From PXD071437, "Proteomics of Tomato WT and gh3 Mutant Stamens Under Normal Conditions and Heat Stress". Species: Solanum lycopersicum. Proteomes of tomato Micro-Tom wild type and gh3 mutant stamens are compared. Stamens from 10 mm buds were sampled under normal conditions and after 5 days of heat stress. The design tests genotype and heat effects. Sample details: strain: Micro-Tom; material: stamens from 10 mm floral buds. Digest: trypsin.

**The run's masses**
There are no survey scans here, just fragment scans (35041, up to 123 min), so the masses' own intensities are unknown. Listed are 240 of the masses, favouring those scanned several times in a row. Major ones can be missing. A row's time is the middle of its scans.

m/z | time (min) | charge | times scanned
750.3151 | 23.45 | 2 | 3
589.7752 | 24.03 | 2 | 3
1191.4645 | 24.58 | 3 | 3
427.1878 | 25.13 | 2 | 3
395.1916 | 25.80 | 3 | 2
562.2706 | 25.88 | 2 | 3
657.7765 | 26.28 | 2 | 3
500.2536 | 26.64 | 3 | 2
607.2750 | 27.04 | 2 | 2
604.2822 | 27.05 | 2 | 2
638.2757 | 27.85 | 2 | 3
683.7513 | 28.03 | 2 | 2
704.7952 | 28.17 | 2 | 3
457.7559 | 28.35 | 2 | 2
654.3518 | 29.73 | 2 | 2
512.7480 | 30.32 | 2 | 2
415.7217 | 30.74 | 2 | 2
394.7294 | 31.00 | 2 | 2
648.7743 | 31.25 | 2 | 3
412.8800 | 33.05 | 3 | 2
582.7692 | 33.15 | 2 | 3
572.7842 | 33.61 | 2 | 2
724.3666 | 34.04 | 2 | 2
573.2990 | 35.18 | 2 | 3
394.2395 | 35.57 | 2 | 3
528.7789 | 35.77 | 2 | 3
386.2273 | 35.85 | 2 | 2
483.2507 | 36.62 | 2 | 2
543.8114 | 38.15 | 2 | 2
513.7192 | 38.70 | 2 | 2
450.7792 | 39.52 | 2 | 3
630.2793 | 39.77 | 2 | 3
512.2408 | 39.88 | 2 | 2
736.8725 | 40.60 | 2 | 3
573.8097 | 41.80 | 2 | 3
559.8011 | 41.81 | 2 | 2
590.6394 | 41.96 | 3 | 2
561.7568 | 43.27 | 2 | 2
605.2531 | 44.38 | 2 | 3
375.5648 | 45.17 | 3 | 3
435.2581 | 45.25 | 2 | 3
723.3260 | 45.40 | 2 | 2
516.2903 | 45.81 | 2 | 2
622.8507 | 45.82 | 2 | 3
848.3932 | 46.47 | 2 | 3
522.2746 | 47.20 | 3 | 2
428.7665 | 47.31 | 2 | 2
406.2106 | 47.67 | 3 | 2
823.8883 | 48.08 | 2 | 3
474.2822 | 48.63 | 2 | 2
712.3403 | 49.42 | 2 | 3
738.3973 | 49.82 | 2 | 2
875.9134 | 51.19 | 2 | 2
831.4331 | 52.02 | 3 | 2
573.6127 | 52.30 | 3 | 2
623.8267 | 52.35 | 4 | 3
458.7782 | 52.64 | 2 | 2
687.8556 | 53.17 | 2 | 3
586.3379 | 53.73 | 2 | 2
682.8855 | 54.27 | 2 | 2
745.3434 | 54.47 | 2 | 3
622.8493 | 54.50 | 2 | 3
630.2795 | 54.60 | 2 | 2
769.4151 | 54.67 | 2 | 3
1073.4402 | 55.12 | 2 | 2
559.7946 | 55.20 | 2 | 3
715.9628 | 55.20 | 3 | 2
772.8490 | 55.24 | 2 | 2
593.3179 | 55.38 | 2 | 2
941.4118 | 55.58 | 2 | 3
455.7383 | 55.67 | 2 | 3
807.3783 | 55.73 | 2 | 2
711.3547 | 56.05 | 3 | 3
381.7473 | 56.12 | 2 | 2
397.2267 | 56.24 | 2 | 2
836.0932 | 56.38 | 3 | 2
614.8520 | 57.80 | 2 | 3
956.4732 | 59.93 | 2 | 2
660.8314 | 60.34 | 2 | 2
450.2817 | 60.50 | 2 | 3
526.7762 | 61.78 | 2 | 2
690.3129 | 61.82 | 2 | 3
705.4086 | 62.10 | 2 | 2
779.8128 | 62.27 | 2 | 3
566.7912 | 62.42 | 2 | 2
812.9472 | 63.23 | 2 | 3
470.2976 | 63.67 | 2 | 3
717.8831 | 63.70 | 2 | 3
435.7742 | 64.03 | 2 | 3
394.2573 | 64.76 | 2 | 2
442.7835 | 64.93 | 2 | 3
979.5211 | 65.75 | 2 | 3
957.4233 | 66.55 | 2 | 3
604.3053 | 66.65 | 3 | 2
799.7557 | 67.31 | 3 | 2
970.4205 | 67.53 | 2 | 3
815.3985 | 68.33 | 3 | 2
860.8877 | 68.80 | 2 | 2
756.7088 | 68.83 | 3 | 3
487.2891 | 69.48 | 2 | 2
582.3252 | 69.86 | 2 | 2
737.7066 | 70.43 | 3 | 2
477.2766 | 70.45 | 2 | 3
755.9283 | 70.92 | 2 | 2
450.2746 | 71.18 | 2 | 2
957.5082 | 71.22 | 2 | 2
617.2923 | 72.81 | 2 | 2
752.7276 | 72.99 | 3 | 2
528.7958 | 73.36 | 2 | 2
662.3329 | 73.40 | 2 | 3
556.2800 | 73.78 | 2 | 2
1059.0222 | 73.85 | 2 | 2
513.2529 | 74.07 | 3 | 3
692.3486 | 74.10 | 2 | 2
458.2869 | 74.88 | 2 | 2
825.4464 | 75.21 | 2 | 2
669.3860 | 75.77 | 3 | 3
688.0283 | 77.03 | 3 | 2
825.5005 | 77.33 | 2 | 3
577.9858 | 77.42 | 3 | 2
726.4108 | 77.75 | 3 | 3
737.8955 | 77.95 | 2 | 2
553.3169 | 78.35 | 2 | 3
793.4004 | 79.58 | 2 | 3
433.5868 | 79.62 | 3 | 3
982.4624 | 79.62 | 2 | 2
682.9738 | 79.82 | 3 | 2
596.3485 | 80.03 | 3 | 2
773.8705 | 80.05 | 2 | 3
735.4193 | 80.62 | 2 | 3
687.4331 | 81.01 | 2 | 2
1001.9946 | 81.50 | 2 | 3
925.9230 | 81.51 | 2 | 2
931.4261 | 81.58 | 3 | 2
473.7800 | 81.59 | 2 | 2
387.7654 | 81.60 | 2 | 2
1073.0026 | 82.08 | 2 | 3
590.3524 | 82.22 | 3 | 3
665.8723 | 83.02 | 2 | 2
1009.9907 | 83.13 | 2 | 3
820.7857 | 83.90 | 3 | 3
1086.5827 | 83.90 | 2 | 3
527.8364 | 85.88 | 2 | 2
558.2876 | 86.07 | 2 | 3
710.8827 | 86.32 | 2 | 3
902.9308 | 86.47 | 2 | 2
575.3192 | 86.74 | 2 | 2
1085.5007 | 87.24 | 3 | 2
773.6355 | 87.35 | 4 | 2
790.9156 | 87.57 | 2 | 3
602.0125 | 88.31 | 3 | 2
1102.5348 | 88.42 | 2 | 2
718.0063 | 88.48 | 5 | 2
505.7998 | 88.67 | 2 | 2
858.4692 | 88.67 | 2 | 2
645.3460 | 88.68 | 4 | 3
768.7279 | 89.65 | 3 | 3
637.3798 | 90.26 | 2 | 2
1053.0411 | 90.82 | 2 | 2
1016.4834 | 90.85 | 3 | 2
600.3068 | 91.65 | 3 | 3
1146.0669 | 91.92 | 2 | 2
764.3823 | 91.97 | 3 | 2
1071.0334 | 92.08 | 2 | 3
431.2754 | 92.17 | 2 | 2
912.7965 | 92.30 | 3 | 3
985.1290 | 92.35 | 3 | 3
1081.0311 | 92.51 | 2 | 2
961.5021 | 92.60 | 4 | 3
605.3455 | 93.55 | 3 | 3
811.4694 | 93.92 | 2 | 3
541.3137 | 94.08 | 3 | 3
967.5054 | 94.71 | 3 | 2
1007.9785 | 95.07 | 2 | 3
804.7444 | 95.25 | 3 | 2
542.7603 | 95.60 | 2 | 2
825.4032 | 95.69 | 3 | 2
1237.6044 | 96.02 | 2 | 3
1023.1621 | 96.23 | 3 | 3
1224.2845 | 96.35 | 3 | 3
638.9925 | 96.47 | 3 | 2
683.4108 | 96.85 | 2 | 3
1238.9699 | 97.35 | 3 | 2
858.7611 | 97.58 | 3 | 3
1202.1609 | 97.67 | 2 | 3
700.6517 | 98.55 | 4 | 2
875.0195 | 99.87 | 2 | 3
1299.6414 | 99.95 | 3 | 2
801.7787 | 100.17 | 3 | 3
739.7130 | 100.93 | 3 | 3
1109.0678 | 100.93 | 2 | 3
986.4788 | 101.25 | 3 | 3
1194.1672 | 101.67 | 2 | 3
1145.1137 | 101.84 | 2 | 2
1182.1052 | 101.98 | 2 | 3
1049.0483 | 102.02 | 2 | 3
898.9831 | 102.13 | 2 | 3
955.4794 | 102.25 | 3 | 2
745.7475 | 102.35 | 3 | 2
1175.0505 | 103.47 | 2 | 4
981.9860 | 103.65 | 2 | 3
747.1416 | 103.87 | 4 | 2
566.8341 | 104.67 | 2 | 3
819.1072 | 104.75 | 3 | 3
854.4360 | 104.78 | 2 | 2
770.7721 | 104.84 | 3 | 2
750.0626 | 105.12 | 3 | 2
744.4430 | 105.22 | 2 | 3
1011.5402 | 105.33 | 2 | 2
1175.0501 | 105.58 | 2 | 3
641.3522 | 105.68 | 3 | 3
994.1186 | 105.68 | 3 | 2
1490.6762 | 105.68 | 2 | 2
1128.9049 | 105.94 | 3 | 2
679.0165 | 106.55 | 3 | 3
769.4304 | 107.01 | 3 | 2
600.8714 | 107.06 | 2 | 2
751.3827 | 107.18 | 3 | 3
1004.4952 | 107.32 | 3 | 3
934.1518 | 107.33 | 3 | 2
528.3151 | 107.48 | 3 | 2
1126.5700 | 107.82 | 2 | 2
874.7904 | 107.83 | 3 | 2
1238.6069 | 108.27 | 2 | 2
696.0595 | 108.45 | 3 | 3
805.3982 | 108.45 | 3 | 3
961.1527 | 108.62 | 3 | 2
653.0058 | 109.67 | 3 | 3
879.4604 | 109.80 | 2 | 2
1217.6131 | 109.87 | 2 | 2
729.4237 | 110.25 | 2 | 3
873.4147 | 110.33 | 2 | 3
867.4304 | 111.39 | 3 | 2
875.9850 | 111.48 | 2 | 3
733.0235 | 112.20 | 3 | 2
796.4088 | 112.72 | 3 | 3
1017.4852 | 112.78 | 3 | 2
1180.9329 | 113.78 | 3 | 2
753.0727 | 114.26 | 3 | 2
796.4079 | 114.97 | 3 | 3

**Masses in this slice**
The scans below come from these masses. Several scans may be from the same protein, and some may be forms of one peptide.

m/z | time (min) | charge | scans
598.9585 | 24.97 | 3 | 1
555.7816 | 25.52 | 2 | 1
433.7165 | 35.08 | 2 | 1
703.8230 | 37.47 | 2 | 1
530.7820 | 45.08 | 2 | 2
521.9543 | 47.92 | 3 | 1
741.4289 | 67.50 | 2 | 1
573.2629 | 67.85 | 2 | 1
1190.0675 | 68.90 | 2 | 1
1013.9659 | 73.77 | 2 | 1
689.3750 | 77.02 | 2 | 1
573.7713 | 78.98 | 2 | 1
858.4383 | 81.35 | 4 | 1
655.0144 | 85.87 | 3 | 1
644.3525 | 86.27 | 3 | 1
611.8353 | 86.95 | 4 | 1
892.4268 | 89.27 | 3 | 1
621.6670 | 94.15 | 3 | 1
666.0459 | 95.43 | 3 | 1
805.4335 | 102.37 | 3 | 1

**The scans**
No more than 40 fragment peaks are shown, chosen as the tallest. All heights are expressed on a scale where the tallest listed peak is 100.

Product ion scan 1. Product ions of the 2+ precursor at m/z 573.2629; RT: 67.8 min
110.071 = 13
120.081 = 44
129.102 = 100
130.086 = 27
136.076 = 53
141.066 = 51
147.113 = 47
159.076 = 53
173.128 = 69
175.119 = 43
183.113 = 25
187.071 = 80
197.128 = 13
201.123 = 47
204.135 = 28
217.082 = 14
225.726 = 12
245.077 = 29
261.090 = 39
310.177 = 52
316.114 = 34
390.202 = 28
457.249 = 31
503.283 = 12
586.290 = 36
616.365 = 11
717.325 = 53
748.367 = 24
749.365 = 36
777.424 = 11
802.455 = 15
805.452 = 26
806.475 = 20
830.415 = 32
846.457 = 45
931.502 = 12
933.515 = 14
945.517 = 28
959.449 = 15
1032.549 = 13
Suggested sequence: ADELMEFYK (99%)
Protein: phenylalanine--tRNA ligase (LOC101268498, A0A3Q7E8X9)
Peaks accounted for:
| m/z | ion |
|---|---|
| 120.081 | Imm-F |
| 129.102 | y1-H2O |
| 130.086 | y1-NH3 |
| 136.076 | Imm-Y |
| 147.113 | y1 |
| 159.076 | a2 |
| 187.071 | b2 |
| 217.082 | int. DE-CO |
| 245.077 | int. DE |
| 261.090 | int. ME |
| 310.177 | y2 |
| 316.114 | b3 |
| 457.249 | y3 |
| 586.290 | y4 |
| 717.325 | y5 |
| 830.415 | y6 |
| 959.449 | y7 |

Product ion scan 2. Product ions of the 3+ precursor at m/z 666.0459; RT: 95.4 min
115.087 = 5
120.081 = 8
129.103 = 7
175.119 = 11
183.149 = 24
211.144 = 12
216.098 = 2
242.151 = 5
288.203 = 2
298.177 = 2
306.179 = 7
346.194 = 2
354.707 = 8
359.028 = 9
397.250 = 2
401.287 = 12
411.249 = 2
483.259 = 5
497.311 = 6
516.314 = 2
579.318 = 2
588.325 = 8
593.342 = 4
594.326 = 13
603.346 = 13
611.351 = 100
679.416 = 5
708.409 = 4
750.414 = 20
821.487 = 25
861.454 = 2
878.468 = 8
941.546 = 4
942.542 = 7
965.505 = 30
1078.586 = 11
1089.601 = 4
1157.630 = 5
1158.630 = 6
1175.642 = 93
Suggested sequence: KPASLNPLPLSQFSDLIR (99%)
Protein: phenylalanine--tRNA ligase (LOC101268498, A0A3Q7E8X9)
Peaks accounted for:
| m/z | ion |
|---|---|
| 120.081 | Imm-F |
| 175.119 | y1 |
| 183.149 | int. PL-CO |
| 211.144 | int. PL |
| 216.098 | int. SQ |
| 288.203 | y2 |
| 298.177 | int. PLS |
| 306.179 | b6^2 |
| 346.194 | b7-NH3^2 |
| 354.707 | b7^2 |
| 401.287 | y3 |
| 411.249 | b8^2 |
| 483.259 | y8^2 |
| 497.311 | b5 |
| 516.314 | y4 |
| 579.318 | y10-H2O^2 |
| 588.325 | y10^2 |
| 593.342 | b6-H2O |
| 594.326 | b6-NH3 |
| 603.346 | y5 |
| 611.351 | b6 |
| 708.409 | b7 |
| 750.414 | y6 |
| 821.487 | b8 |
| 861.454 | y7-NH3 |
| 878.468 | y7 |
| 965.505 | y8 |
| 1078.586 | y9 |
| 1157.630 | y10-H2O |
| 1158.630 | y10-H2O M+1 |
| 1175.642 | y10 |

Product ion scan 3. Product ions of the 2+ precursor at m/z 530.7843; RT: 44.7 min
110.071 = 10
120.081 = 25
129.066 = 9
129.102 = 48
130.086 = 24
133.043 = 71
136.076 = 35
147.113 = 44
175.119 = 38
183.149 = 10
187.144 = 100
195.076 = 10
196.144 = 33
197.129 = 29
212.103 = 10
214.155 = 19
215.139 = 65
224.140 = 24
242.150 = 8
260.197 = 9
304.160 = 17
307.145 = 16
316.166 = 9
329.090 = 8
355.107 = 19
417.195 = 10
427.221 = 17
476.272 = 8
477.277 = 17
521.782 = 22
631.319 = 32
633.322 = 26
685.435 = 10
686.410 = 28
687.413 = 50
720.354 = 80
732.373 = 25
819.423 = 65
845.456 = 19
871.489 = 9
Suggested sequence: QLVSSLEER (99%)
Protein: Protein transport protein sec16 (LOC101258084, A0A3Q7HKB9)
Peaks accounted for:
| m/z | ion |
|---|---|
| 175.119 | y1 |
| 214.155 | a2 |
| 224.140 | b2-H2O |
| 242.150 | b2 |
| 304.160 | y2 |
| 521.782 | p-H2O^2 |
| 633.322 | y5 |
| 720.354 | y6 |
| 819.423 | y7 |

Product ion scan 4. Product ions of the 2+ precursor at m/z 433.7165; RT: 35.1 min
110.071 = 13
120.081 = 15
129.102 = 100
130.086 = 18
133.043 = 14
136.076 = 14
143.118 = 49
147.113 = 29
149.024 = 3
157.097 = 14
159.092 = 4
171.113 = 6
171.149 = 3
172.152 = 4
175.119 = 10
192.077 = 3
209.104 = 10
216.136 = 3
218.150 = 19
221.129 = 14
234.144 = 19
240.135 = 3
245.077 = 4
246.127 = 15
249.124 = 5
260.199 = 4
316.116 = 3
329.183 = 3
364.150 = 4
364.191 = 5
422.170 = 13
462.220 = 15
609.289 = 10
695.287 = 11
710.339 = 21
Suggested sequence: GVTFDEAK (90%)
Protein: phenylalanine--tRNA ligase (LOC101268498, A0A3Q7E8X9)
Peaks accounted for:
| m/z | ion |
|---|---|
| 120.081 | Imm-F |
| 129.102 | a2 |
| 130.086 | y1-NH3 |
| 147.113 | y1 |
| 157.097 | b2 |
| 218.150 | y2 |
| 221.129 | int. TF-CO |
| 240.135 | b3-H2O |
| 245.077 | int. DE |
| 249.124 | int. TF |
| 316.116 | int. DEA |
| 329.183 | y3-H2O |
| 364.150 | int. TFD |
| 462.220 | y4 |
| 609.289 | y5 |
| 710.339 | y6 |

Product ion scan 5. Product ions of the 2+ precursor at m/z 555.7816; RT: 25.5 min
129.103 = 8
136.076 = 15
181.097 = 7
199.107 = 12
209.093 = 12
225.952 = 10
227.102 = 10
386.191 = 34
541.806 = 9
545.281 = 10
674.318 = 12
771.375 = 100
Suggested sequence: EPIPENQQR (99%)
Protein: Uncharacterized protein (LOC101268460, A0A3Q7GL87)
Peaks accounted for:
| m/z | ion |
|---|---|
| 199.107 | a2 |
| 209.093 | b2-H2O |
| 227.102 | b2 |
| 386.191 | y6^2 |
| 545.281 | y4 |
| 674.318 | y5 |
| 771.375 | y6 |

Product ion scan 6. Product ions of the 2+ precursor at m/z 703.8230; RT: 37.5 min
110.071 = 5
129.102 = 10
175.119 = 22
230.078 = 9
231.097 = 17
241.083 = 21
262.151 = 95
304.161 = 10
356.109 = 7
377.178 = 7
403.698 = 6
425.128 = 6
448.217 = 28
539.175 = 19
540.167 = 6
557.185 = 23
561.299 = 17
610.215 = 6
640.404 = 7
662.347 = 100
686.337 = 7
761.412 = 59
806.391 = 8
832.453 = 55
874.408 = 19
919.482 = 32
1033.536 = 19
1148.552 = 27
Suggested sequence: EEDNSAVTIADSR (99%)
Protein: phenylalanine--tRNA ligase (LOC101268498, A0A3Q7E8X9)
Peaks accounted for:
| m/z | ion |
|---|---|
| 175.119 | y1 |
| 230.078 | int. DN |
| 231.097 | a2 |
| 241.083 | b2-H2O |
| 262.151 | y2 |
| 356.109 | b3-H2O |
| 377.178 | y3 |
| 448.217 | y4 |
| 557.185 | b5-H2O |
| 561.299 | y5 |
| 662.347 | y6 |
| 761.412 | y7 |
| 832.453 | y8 |
| 919.482 | y9 |
| 1033.536 | y10 |
| 1148.552 | y11 |

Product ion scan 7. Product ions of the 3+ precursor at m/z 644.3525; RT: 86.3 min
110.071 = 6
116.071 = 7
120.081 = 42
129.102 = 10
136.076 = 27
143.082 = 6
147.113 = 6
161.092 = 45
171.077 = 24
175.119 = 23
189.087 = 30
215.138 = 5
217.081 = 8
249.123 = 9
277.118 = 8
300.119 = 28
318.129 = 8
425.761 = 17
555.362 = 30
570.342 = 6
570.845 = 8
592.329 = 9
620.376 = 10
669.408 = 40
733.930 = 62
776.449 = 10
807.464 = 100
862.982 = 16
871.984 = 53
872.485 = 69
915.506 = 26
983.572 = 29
Suggested sequence: TSEFEVVRPSLMPGLLR (99%)
Protein: phenylalanine--tRNA ligase (LOC101268498, A0A3Q7E8X9)
Peaks accounted for:
| m/z | ion |
|---|---|
| 120.081 | Imm-F |
| 161.092 | a2 |
| 171.077 | b2-H2O |
| 175.119 | y1 |
| 189.087 | b2 |
| 217.081 | int. SE |
| 249.123 | int. EF-CO |
| 277.118 | int. EF |
| 300.119 | b3-H2O |
| 318.129 | b3 |
| 555.362 | y5 |
| 570.342 | y10^2 |
| 570.845 | y10^2 M+1 |
| 669.408 | y12^2 |
| 733.930 | y13^2 |
| 807.464 | y14^2 |
| 862.982 | y15-H2O^2 |
| 871.984 | y15^2 |
| 872.485 | y15^2 M+1 |
| 915.506 | y16^2 |
| 983.572 | y9 |

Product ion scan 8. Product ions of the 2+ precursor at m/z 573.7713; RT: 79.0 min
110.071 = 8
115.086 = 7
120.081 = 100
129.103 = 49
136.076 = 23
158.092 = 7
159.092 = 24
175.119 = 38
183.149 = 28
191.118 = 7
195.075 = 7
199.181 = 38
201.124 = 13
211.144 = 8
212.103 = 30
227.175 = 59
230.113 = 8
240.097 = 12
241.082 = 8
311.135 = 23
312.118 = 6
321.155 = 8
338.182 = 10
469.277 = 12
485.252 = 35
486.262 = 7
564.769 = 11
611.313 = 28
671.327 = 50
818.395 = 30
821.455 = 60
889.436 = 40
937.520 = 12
Suggested sequence: QEAFWFYR (99%)
Protein: MPBQ/MBSQ family SAM-binding methyltransferase profile domain-containing protein (LOC101267644, A0A3Q7I639)
Peaks accounted for:
| m/z | ion |
|---|---|
| 120.081 | Imm-F |
| 136.076 | Imm-Y |
| 158.092 | y1-NH3 |
| 159.092 | Imm-W |
| 175.119 | y1 |
| 230.113 | a2 |
| 240.097 | b2-H2O |
| 241.082 | b2-NH3 |
| 311.135 | b3-H2O |
| 312.118 | b3-NH3 |
| 321.155 | y2-NH3 |
| 338.182 | y2 |
| 485.252 | y3 |
| 564.769 | p-H2O^2 |
| 671.327 | y4 |
| 818.395 | y5 |
| 889.436 | y6 |

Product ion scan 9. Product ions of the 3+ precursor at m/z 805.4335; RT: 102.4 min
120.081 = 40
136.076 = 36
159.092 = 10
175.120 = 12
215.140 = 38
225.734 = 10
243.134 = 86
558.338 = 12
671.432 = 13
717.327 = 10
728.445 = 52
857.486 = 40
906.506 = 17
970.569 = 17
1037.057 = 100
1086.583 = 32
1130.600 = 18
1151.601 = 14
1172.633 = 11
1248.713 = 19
Suggested sequence: IEVPANRYDLLC(cam)LEGLAQALR (90%)
Protein: phenylalanine--tRNA ligase (LOC101268498, A0A3Q7E8X9)
Peaks accounted for:
| m/z | ion |
|---|---|
| 136.076 | Imm-Y |
| 175.120 | y1 |
| 215.140 | a2 |
| 243.134 | b2 |
| 558.338 | y5 |
| 728.445 | y7 |
| 857.486 | y8 |
| 970.569 | y9 |
| 1037.057 | y18^2 |
| 1086.583 | y19^2 |
| 1130.600 | y10 |

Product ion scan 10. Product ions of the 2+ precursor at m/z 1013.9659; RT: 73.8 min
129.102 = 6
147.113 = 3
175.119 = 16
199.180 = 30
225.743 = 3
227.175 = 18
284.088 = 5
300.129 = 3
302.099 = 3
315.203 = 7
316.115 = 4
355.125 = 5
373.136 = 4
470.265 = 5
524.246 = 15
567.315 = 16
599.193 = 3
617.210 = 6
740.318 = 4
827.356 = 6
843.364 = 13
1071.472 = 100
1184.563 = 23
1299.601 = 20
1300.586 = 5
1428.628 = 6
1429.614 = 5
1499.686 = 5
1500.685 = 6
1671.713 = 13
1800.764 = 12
Suggested sequence: IIEGDAEDLPFSTDYADR (99%)
Protein: MPBQ/MBSQ family SAM-binding methyltransferase profile domain-containing protein (LOC101267644, A0A3Q7I639)
Peaks accounted for:
| m/z | ion |
|---|---|
| 175.119 | y1 |
| 199.180 | a2 |
| 227.175 | b2 |
| 284.088 | int. EGD-H2O |
| 302.099 | int. EGD |
| 316.115 | int. DAE |
| 373.136 | int. EGDA |
| 524.246 | y4 |
| 740.318 | y6 |
| 827.356 | y7 |
| 843.364 | b8 |
| 1071.472 | y9 |
| 1184.563 | y10 |
| 1299.601 | y11 |
| 1428.628 | y12 |
| 1499.686 | y13 |
| 1500.685 | y13 M+1 |
| 1671.713 | y15 |
| 1800.764 | y16 |

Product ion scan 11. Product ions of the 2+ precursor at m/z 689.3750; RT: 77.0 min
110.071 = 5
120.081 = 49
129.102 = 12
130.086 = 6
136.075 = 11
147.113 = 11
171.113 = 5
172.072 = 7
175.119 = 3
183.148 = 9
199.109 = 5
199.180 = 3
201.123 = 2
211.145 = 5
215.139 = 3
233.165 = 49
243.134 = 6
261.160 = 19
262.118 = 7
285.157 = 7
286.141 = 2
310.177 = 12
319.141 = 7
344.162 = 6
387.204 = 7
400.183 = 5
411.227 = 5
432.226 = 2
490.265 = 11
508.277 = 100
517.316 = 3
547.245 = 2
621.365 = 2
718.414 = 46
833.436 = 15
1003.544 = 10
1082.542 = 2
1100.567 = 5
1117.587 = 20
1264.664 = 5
Suggested sequence: IFNGLDPIPTYK (99%)
Protein: phenylalanine--tRNA ligase (LOC101268498, A0A3Q7E8X9)
Peaks accounted for:
| m/z | ion |
|---|---|
| 120.081 | Imm-F |
| 129.102 | y1-H2O |
| 130.086 | y1-NH3 |
| 136.075 | Imm-Y |
| 147.113 | y1 |
| 171.113 | int. GL |
| 172.072 | int. NG |
| 183.148 | int. PI-CO |
| 199.109 | int. PT |
| 211.145 | int. PI |
| 233.165 | a2 |
| 261.160 | b2 |
| 262.118 | int. FN |
| 285.157 | int. NGL |
| 286.141 | int. GLD |
| 310.177 | y2 |
| 319.141 | int. FNG |
| 400.183 | int. NGLD |
| 411.227 | y3 |
| 432.226 | b4 |
| 490.265 | y4-H2O |
| 508.277 | y4 |
| 621.365 | y5 |
| 718.414 | y6 |
| 833.436 | y7 |
| 1003.544 | y9 |
| 1100.567 | y10-NH3 |
| 1117.587 | y10 |
| 1264.664 | y11 |

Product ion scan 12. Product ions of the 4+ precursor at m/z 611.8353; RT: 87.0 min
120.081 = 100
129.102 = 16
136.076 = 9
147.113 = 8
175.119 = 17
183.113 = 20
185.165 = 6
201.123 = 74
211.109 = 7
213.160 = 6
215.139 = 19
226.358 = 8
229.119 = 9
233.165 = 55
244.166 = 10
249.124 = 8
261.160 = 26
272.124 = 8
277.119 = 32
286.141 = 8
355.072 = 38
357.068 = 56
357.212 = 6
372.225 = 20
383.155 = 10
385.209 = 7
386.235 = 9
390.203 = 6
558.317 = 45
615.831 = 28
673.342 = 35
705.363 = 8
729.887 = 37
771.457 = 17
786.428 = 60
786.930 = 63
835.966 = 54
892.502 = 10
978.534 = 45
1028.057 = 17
Suggested sequence: IFEVGDIVLLDDTKDVGAVNRR (99%)
Protein: phenylalanine--tRNA ligase (LOC101268498, A0A3Q7E8X9)
Peaks accounted for:
| m/z | ion |
|---|---|
| 120.081 | Imm-F |
| 175.119 | y1 |
| 185.165 | int. IV-CO |
| 201.123 | int. EV-CO |
| 211.109 | int. EV-H2O |
| 213.160 | int. IV |
| 229.119 | int. EV |
| 233.165 | a2 |
| 249.124 | int. FE-CO |
| 261.160 | b2 |
| 272.124 | int. VGD |
| 277.119 | int. FE |
| 286.141 | int. EVG |
| 385.209 | int. VGDI |
| 386.235 | y7^2 |
| 390.203 | b3 |
| 558.317 | y10^2 |
| 615.831 | y11^2 |
| 673.342 | y12^2 |
| 729.887 | y13^2 |
| 771.457 | y7 |
| 786.428 | y14^2 |
| 786.930 | y14^2 M+1 |
| 835.966 | y15^2 |
| 892.502 | y16^2 |
| 978.534 | y18^2 |
| 1028.057 | y19^2 |

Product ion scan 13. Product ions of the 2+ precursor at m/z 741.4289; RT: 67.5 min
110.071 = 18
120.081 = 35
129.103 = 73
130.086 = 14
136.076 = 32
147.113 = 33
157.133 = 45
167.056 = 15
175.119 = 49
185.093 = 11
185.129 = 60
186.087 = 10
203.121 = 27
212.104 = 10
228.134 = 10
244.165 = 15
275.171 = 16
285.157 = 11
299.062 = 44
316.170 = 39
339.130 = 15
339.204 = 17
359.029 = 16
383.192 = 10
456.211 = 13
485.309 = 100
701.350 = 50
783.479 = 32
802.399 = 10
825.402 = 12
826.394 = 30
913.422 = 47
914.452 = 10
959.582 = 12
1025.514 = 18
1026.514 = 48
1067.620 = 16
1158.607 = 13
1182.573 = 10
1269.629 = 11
Suggested sequence: AIMVGQVGQIPIQK (99%)
Protein: Single-stranded DNA-binding protein, mitochondrial (LOC101262086, A0A3Q7J8C8)
Peaks accounted for:
| m/z | ion |
|---|---|
| 129.103 | y1-H2O |
| 130.086 | y1-NH3 |
| 147.113 | y1 |
| 157.133 | a2 |
| 185.129 | b2 |
| 275.171 | y2 |
| 285.157 | int. VGQ |
| 316.170 | b3 |
| 339.204 | int. QIP |
| 485.309 | y4 |
| 783.479 | y7 |
| 1067.620 | y10 |

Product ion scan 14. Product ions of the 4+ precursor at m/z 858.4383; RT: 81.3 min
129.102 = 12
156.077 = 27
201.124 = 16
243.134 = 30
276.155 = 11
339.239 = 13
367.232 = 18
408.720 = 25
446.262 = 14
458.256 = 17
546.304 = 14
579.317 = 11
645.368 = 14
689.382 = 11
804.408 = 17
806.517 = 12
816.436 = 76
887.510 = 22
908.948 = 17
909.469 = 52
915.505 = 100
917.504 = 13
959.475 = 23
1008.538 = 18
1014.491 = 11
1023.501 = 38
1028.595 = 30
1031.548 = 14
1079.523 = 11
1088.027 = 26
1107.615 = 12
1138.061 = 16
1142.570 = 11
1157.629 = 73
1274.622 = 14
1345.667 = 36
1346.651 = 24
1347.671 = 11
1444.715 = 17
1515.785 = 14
Suggested sequence: RFEIVNGVIEVEGATTEAAVADQQVDKDAVEK (99%)
Protein: Nucleosome assembly protein 1 (A0A3Q7GJU3)
Peaks accounted for:
| m/z | ion |
|---|---|
| 129.102 | y1-H2O |
| 243.134 | int. EI |
| 276.155 | y2 |
| 408.720 | b7^2 |
| 446.262 | y4 |
| 458.256 | b8^2 |
| 546.304 | b4 |
| 579.317 | b10^2 |
| 645.368 | b5 |
| 689.382 | y6 |
| 804.408 | y7 |
| 816.436 | b7 |
| 887.510 | a8 |
| 908.948 | y17^2 |
| 915.505 | b8 |
| 959.475 | y18^2 |
| 1023.501 | y20^2 |
| 1028.595 | b9 |
| 1031.548 | y9 |
| 1079.523 | y21-NH3^2 |
| 1088.027 | y21^2 |
| 1142.570 | y10-NH3 |
| 1157.629 | b10 |
| 1274.622 | y11 |
| 1345.667 | y12 |
| 1444.715 | y13 |

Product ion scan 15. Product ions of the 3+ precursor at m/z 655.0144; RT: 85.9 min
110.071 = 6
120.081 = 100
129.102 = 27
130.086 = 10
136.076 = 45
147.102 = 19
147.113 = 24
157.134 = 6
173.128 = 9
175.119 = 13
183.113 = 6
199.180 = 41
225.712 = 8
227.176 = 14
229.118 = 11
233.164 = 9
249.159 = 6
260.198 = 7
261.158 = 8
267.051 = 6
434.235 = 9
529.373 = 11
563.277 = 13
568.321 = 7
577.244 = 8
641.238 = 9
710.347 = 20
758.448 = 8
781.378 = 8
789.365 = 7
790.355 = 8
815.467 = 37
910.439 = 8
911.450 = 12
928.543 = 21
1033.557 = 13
Suggested sequence: no confident match

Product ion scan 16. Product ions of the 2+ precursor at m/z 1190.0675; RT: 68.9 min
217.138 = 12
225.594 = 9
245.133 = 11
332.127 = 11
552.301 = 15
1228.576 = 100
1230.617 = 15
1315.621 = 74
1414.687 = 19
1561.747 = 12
Suggested sequence: IMEATGTNFVSPGNSTGYYIEK (90%)
Protein: phenylalanine--tRNA ligase (LOC101268498, A0A3Q7E8X9)
Peaks accounted for:
| m/z | ion |
|---|---|
| 217.138 | a2 |
| 245.133 | b2 |
| 332.127 | int. MEA |
| 552.301 | y4 |
| 1228.576 | y11 |
| 1315.621 | y12 |
| 1414.687 | y13 |
| 1561.747 | y14 |

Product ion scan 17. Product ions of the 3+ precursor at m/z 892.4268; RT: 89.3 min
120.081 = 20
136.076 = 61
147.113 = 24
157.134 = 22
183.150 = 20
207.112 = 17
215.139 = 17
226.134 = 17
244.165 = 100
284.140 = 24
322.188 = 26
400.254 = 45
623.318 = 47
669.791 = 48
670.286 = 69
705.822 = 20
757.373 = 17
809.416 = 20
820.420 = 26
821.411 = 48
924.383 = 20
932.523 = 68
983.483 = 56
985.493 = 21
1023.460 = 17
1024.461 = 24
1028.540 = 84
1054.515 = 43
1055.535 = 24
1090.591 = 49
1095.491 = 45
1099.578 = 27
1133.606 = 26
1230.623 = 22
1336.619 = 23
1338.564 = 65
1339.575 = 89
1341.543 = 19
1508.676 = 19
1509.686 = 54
Suggested sequence: SDVLHPC(cam)DVAEDVAIAYGYNEIPK (90%)
Protein: phenylalanine--tRNA ligase (LOC101268498, A0A3Q7E8X9)
Peaks accounted for:
| m/z | ion |
|---|---|
| 136.076 | Imm-Y |
| 147.113 | y1 |
| 244.165 | y2 |
| 669.791 | b12^2 |
| 820.420 | y7 |
| 924.383 | b8 |
| 983.483 | y8 |
| 1023.460 | b9 |
| 1054.515 | y9 |
| 1095.491 | b20^2 |
| 1338.564 | b12 |
| 1339.575 | b12 M+1 |
| 1508.676 | b14 |

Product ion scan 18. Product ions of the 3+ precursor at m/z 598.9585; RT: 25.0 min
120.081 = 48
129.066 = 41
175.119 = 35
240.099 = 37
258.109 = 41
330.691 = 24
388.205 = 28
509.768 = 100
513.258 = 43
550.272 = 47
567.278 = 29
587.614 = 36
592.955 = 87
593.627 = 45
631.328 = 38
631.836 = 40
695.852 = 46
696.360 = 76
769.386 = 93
Suggested sequence: no reliable match

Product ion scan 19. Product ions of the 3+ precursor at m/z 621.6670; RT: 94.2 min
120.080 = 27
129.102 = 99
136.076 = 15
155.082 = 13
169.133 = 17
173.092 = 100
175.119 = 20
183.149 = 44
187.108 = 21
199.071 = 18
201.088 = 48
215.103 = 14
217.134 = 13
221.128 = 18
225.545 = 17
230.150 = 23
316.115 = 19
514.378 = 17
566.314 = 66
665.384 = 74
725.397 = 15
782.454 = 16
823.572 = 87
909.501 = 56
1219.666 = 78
Suggested sequence: AEDVTKPVNPFVFMLR (90%)
Protein: MPBQ/MBSQ family SAM-binding methyltransferase profile domain-containing protein (LOC101267644, A0A3Q7I639)
Peaks accounted for:
| m/z | ion |
|---|---|
| 120.080 | Imm-F |
| 173.092 | a2 |
| 175.119 | y1 |
| 187.108 | int. DV-CO |
| 201.088 | b2 |
| 215.103 | int. DV |
| 230.150 | int. TK |
| 316.115 | b3 |
| 566.314 | y4 |
| 665.384 | y5 |
| 909.501 | y7 |
| 1219.666 | y10 |

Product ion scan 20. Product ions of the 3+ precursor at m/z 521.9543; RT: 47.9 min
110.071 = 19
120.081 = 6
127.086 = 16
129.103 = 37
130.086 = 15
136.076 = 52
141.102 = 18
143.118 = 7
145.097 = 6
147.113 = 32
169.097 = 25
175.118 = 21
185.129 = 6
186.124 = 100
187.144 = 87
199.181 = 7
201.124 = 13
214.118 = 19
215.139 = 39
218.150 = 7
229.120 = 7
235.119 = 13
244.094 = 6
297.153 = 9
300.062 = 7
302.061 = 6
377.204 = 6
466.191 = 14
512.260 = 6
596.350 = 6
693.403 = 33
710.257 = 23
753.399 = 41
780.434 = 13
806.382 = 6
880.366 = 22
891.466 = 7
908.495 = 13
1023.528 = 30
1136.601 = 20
Suggested sequence: NVTILDQSPHQLAK (65%); alternatively NVTIIDQSPHQLAK (30%)
Leucine and isoleucine cannot be told apart here.
Protein: MPBQ/MBSQ family SAM-binding methyltransferase profile domain-containing protein (LOC101267644, A0A3Q7I639)
Peaks accounted for, assuming the first:
| m/z | ion |
|---|---|
| 110.071 | Imm-H |
| 129.103 | y1-H2O |
| 130.086 | y1-NH3 |
| 147.113 | y1 |
| 185.129 | int. LA |
| 186.124 | a2 |
| 187.144 | int. TI-CO |
| 201.124 | y2-NH3 |
| 214.118 | b2 |
| 215.139 | int. TI |
| 218.150 | y2 |
| 229.120 | int. LD |
| 235.119 | int. PH |
| 244.094 | int. DQ |
| 297.153 | b3-H2O |
| 512.260 | y9^2 |
| 596.350 | y5 |
| 693.403 | y6 |
| 780.434 | y7 |
| 891.466 | y8-NH3 |
| 908.495 | y8 |
| 1023.528 | y9 |
| 1136.601 | y10 |

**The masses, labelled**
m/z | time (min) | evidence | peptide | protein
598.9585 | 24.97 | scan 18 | unlabelled | -
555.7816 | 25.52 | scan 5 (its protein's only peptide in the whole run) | EPIPENQQR | Uncharacterized protein (A0A3Q7GL87) (rests on one peptide)
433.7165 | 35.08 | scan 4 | GVTFDEAK | phenylalanine--tRNA ligase (A0A3Q7E8X9)
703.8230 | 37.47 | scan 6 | EEDNSAVTIADSR | phenylalanine--tRNA ligase (A0A3Q7E8X9)
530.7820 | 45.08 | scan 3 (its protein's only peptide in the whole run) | QLVSSLEER | Protein transport protein sec16 (A0A3Q7HKB9) (rests on one peptide)
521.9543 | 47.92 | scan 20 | NVTILDQSPHQLAK (I or L uncertain) | MPBQ/MBSQ family SAM-binding methyltransferase profile domain-containing protein (A0A3Q7I639)
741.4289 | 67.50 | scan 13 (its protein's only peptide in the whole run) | AIMVGQVGQIPIQK | Single-stranded DNA-binding protein, mitochondrial (A0A3Q7J8C8) (rests on one peptide)
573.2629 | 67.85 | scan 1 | ADELMEFYK | phenylalanine--tRNA ligase (A0A3Q7E8X9)
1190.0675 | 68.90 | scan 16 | IMEATGTNFVSPGNSTGYYIEK | phenylalanine--tRNA ligase (A0A3Q7E8X9)
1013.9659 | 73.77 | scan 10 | IIEGDAEDLPFSTDYADR | MPBQ/MBSQ family SAM-binding methyltransferase profile domain-containing protein (A0A3Q7I639)
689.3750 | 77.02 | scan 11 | IFNGLDPIPTYK | phenylalanine--tRNA ligase (A0A3Q7E8X9)
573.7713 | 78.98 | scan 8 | QEAFWFYR | MPBQ/MBSQ family SAM-binding methyltransferase profile domain-containing protein (A0A3Q7I639)
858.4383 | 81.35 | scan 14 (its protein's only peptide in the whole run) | RFEIVNGVIEVEGATTEAAVADQQVDKDAVEK | Nucleosome assembly protein 1 (A0A3Q7GJU3) (rests on one peptide)
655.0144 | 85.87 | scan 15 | unlabelled | -
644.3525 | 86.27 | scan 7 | TSEFEVVRPSLMPGLLR | phenylalanine--tRNA ligase (A0A3Q7E8X9)
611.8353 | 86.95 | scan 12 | IFEVGDIVLLDDTKDVGAVNRR | phenylalanine--tRNA ligase (A0A3Q7E8X9)
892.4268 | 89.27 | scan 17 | SDVLHPC(cam)DVAEDVAIAYGYNEIPK | phenylalanine--tRNA ligase (A0A3Q7E8X9)
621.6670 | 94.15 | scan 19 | AEDVTKPVNPFVFMLR | MPBQ/MBSQ family SAM-binding methyltransferase profile domain-containing protein (A0A3Q7I639)
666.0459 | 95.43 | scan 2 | KPASLNPLPLSQFSDLIR | phenylalanine--tRNA ligase (A0A3Q7E8X9)
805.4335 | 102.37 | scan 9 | IEVPANRYDLLC(cam)LEGLAQALR | phenylalanine--tRNA ligase (A0A3Q7E8X9)

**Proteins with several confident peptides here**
- Scans 1, 2, 4, 6, 7, 9, 11, 12, 16 and 17: 10 peptides of phenylalanine--tRNA ligase (LOC101268498, A0A3Q7E8X9). These scans cover residues 109-141, 173-180, 239-247, 404-427, 429-446, 475-504, 518-539 and 562-583 of its 619 residues.
- Scans 8, 10, 19 and 20: 4 peptides of MPBQ/MBSQ family SAM-binding methyltransferase profile domain-containing protein (LOC101267644, A0A3Q7I639). These scans cover residues 73-80, 138-151, 163-180 and 293-308 of its 339 residues.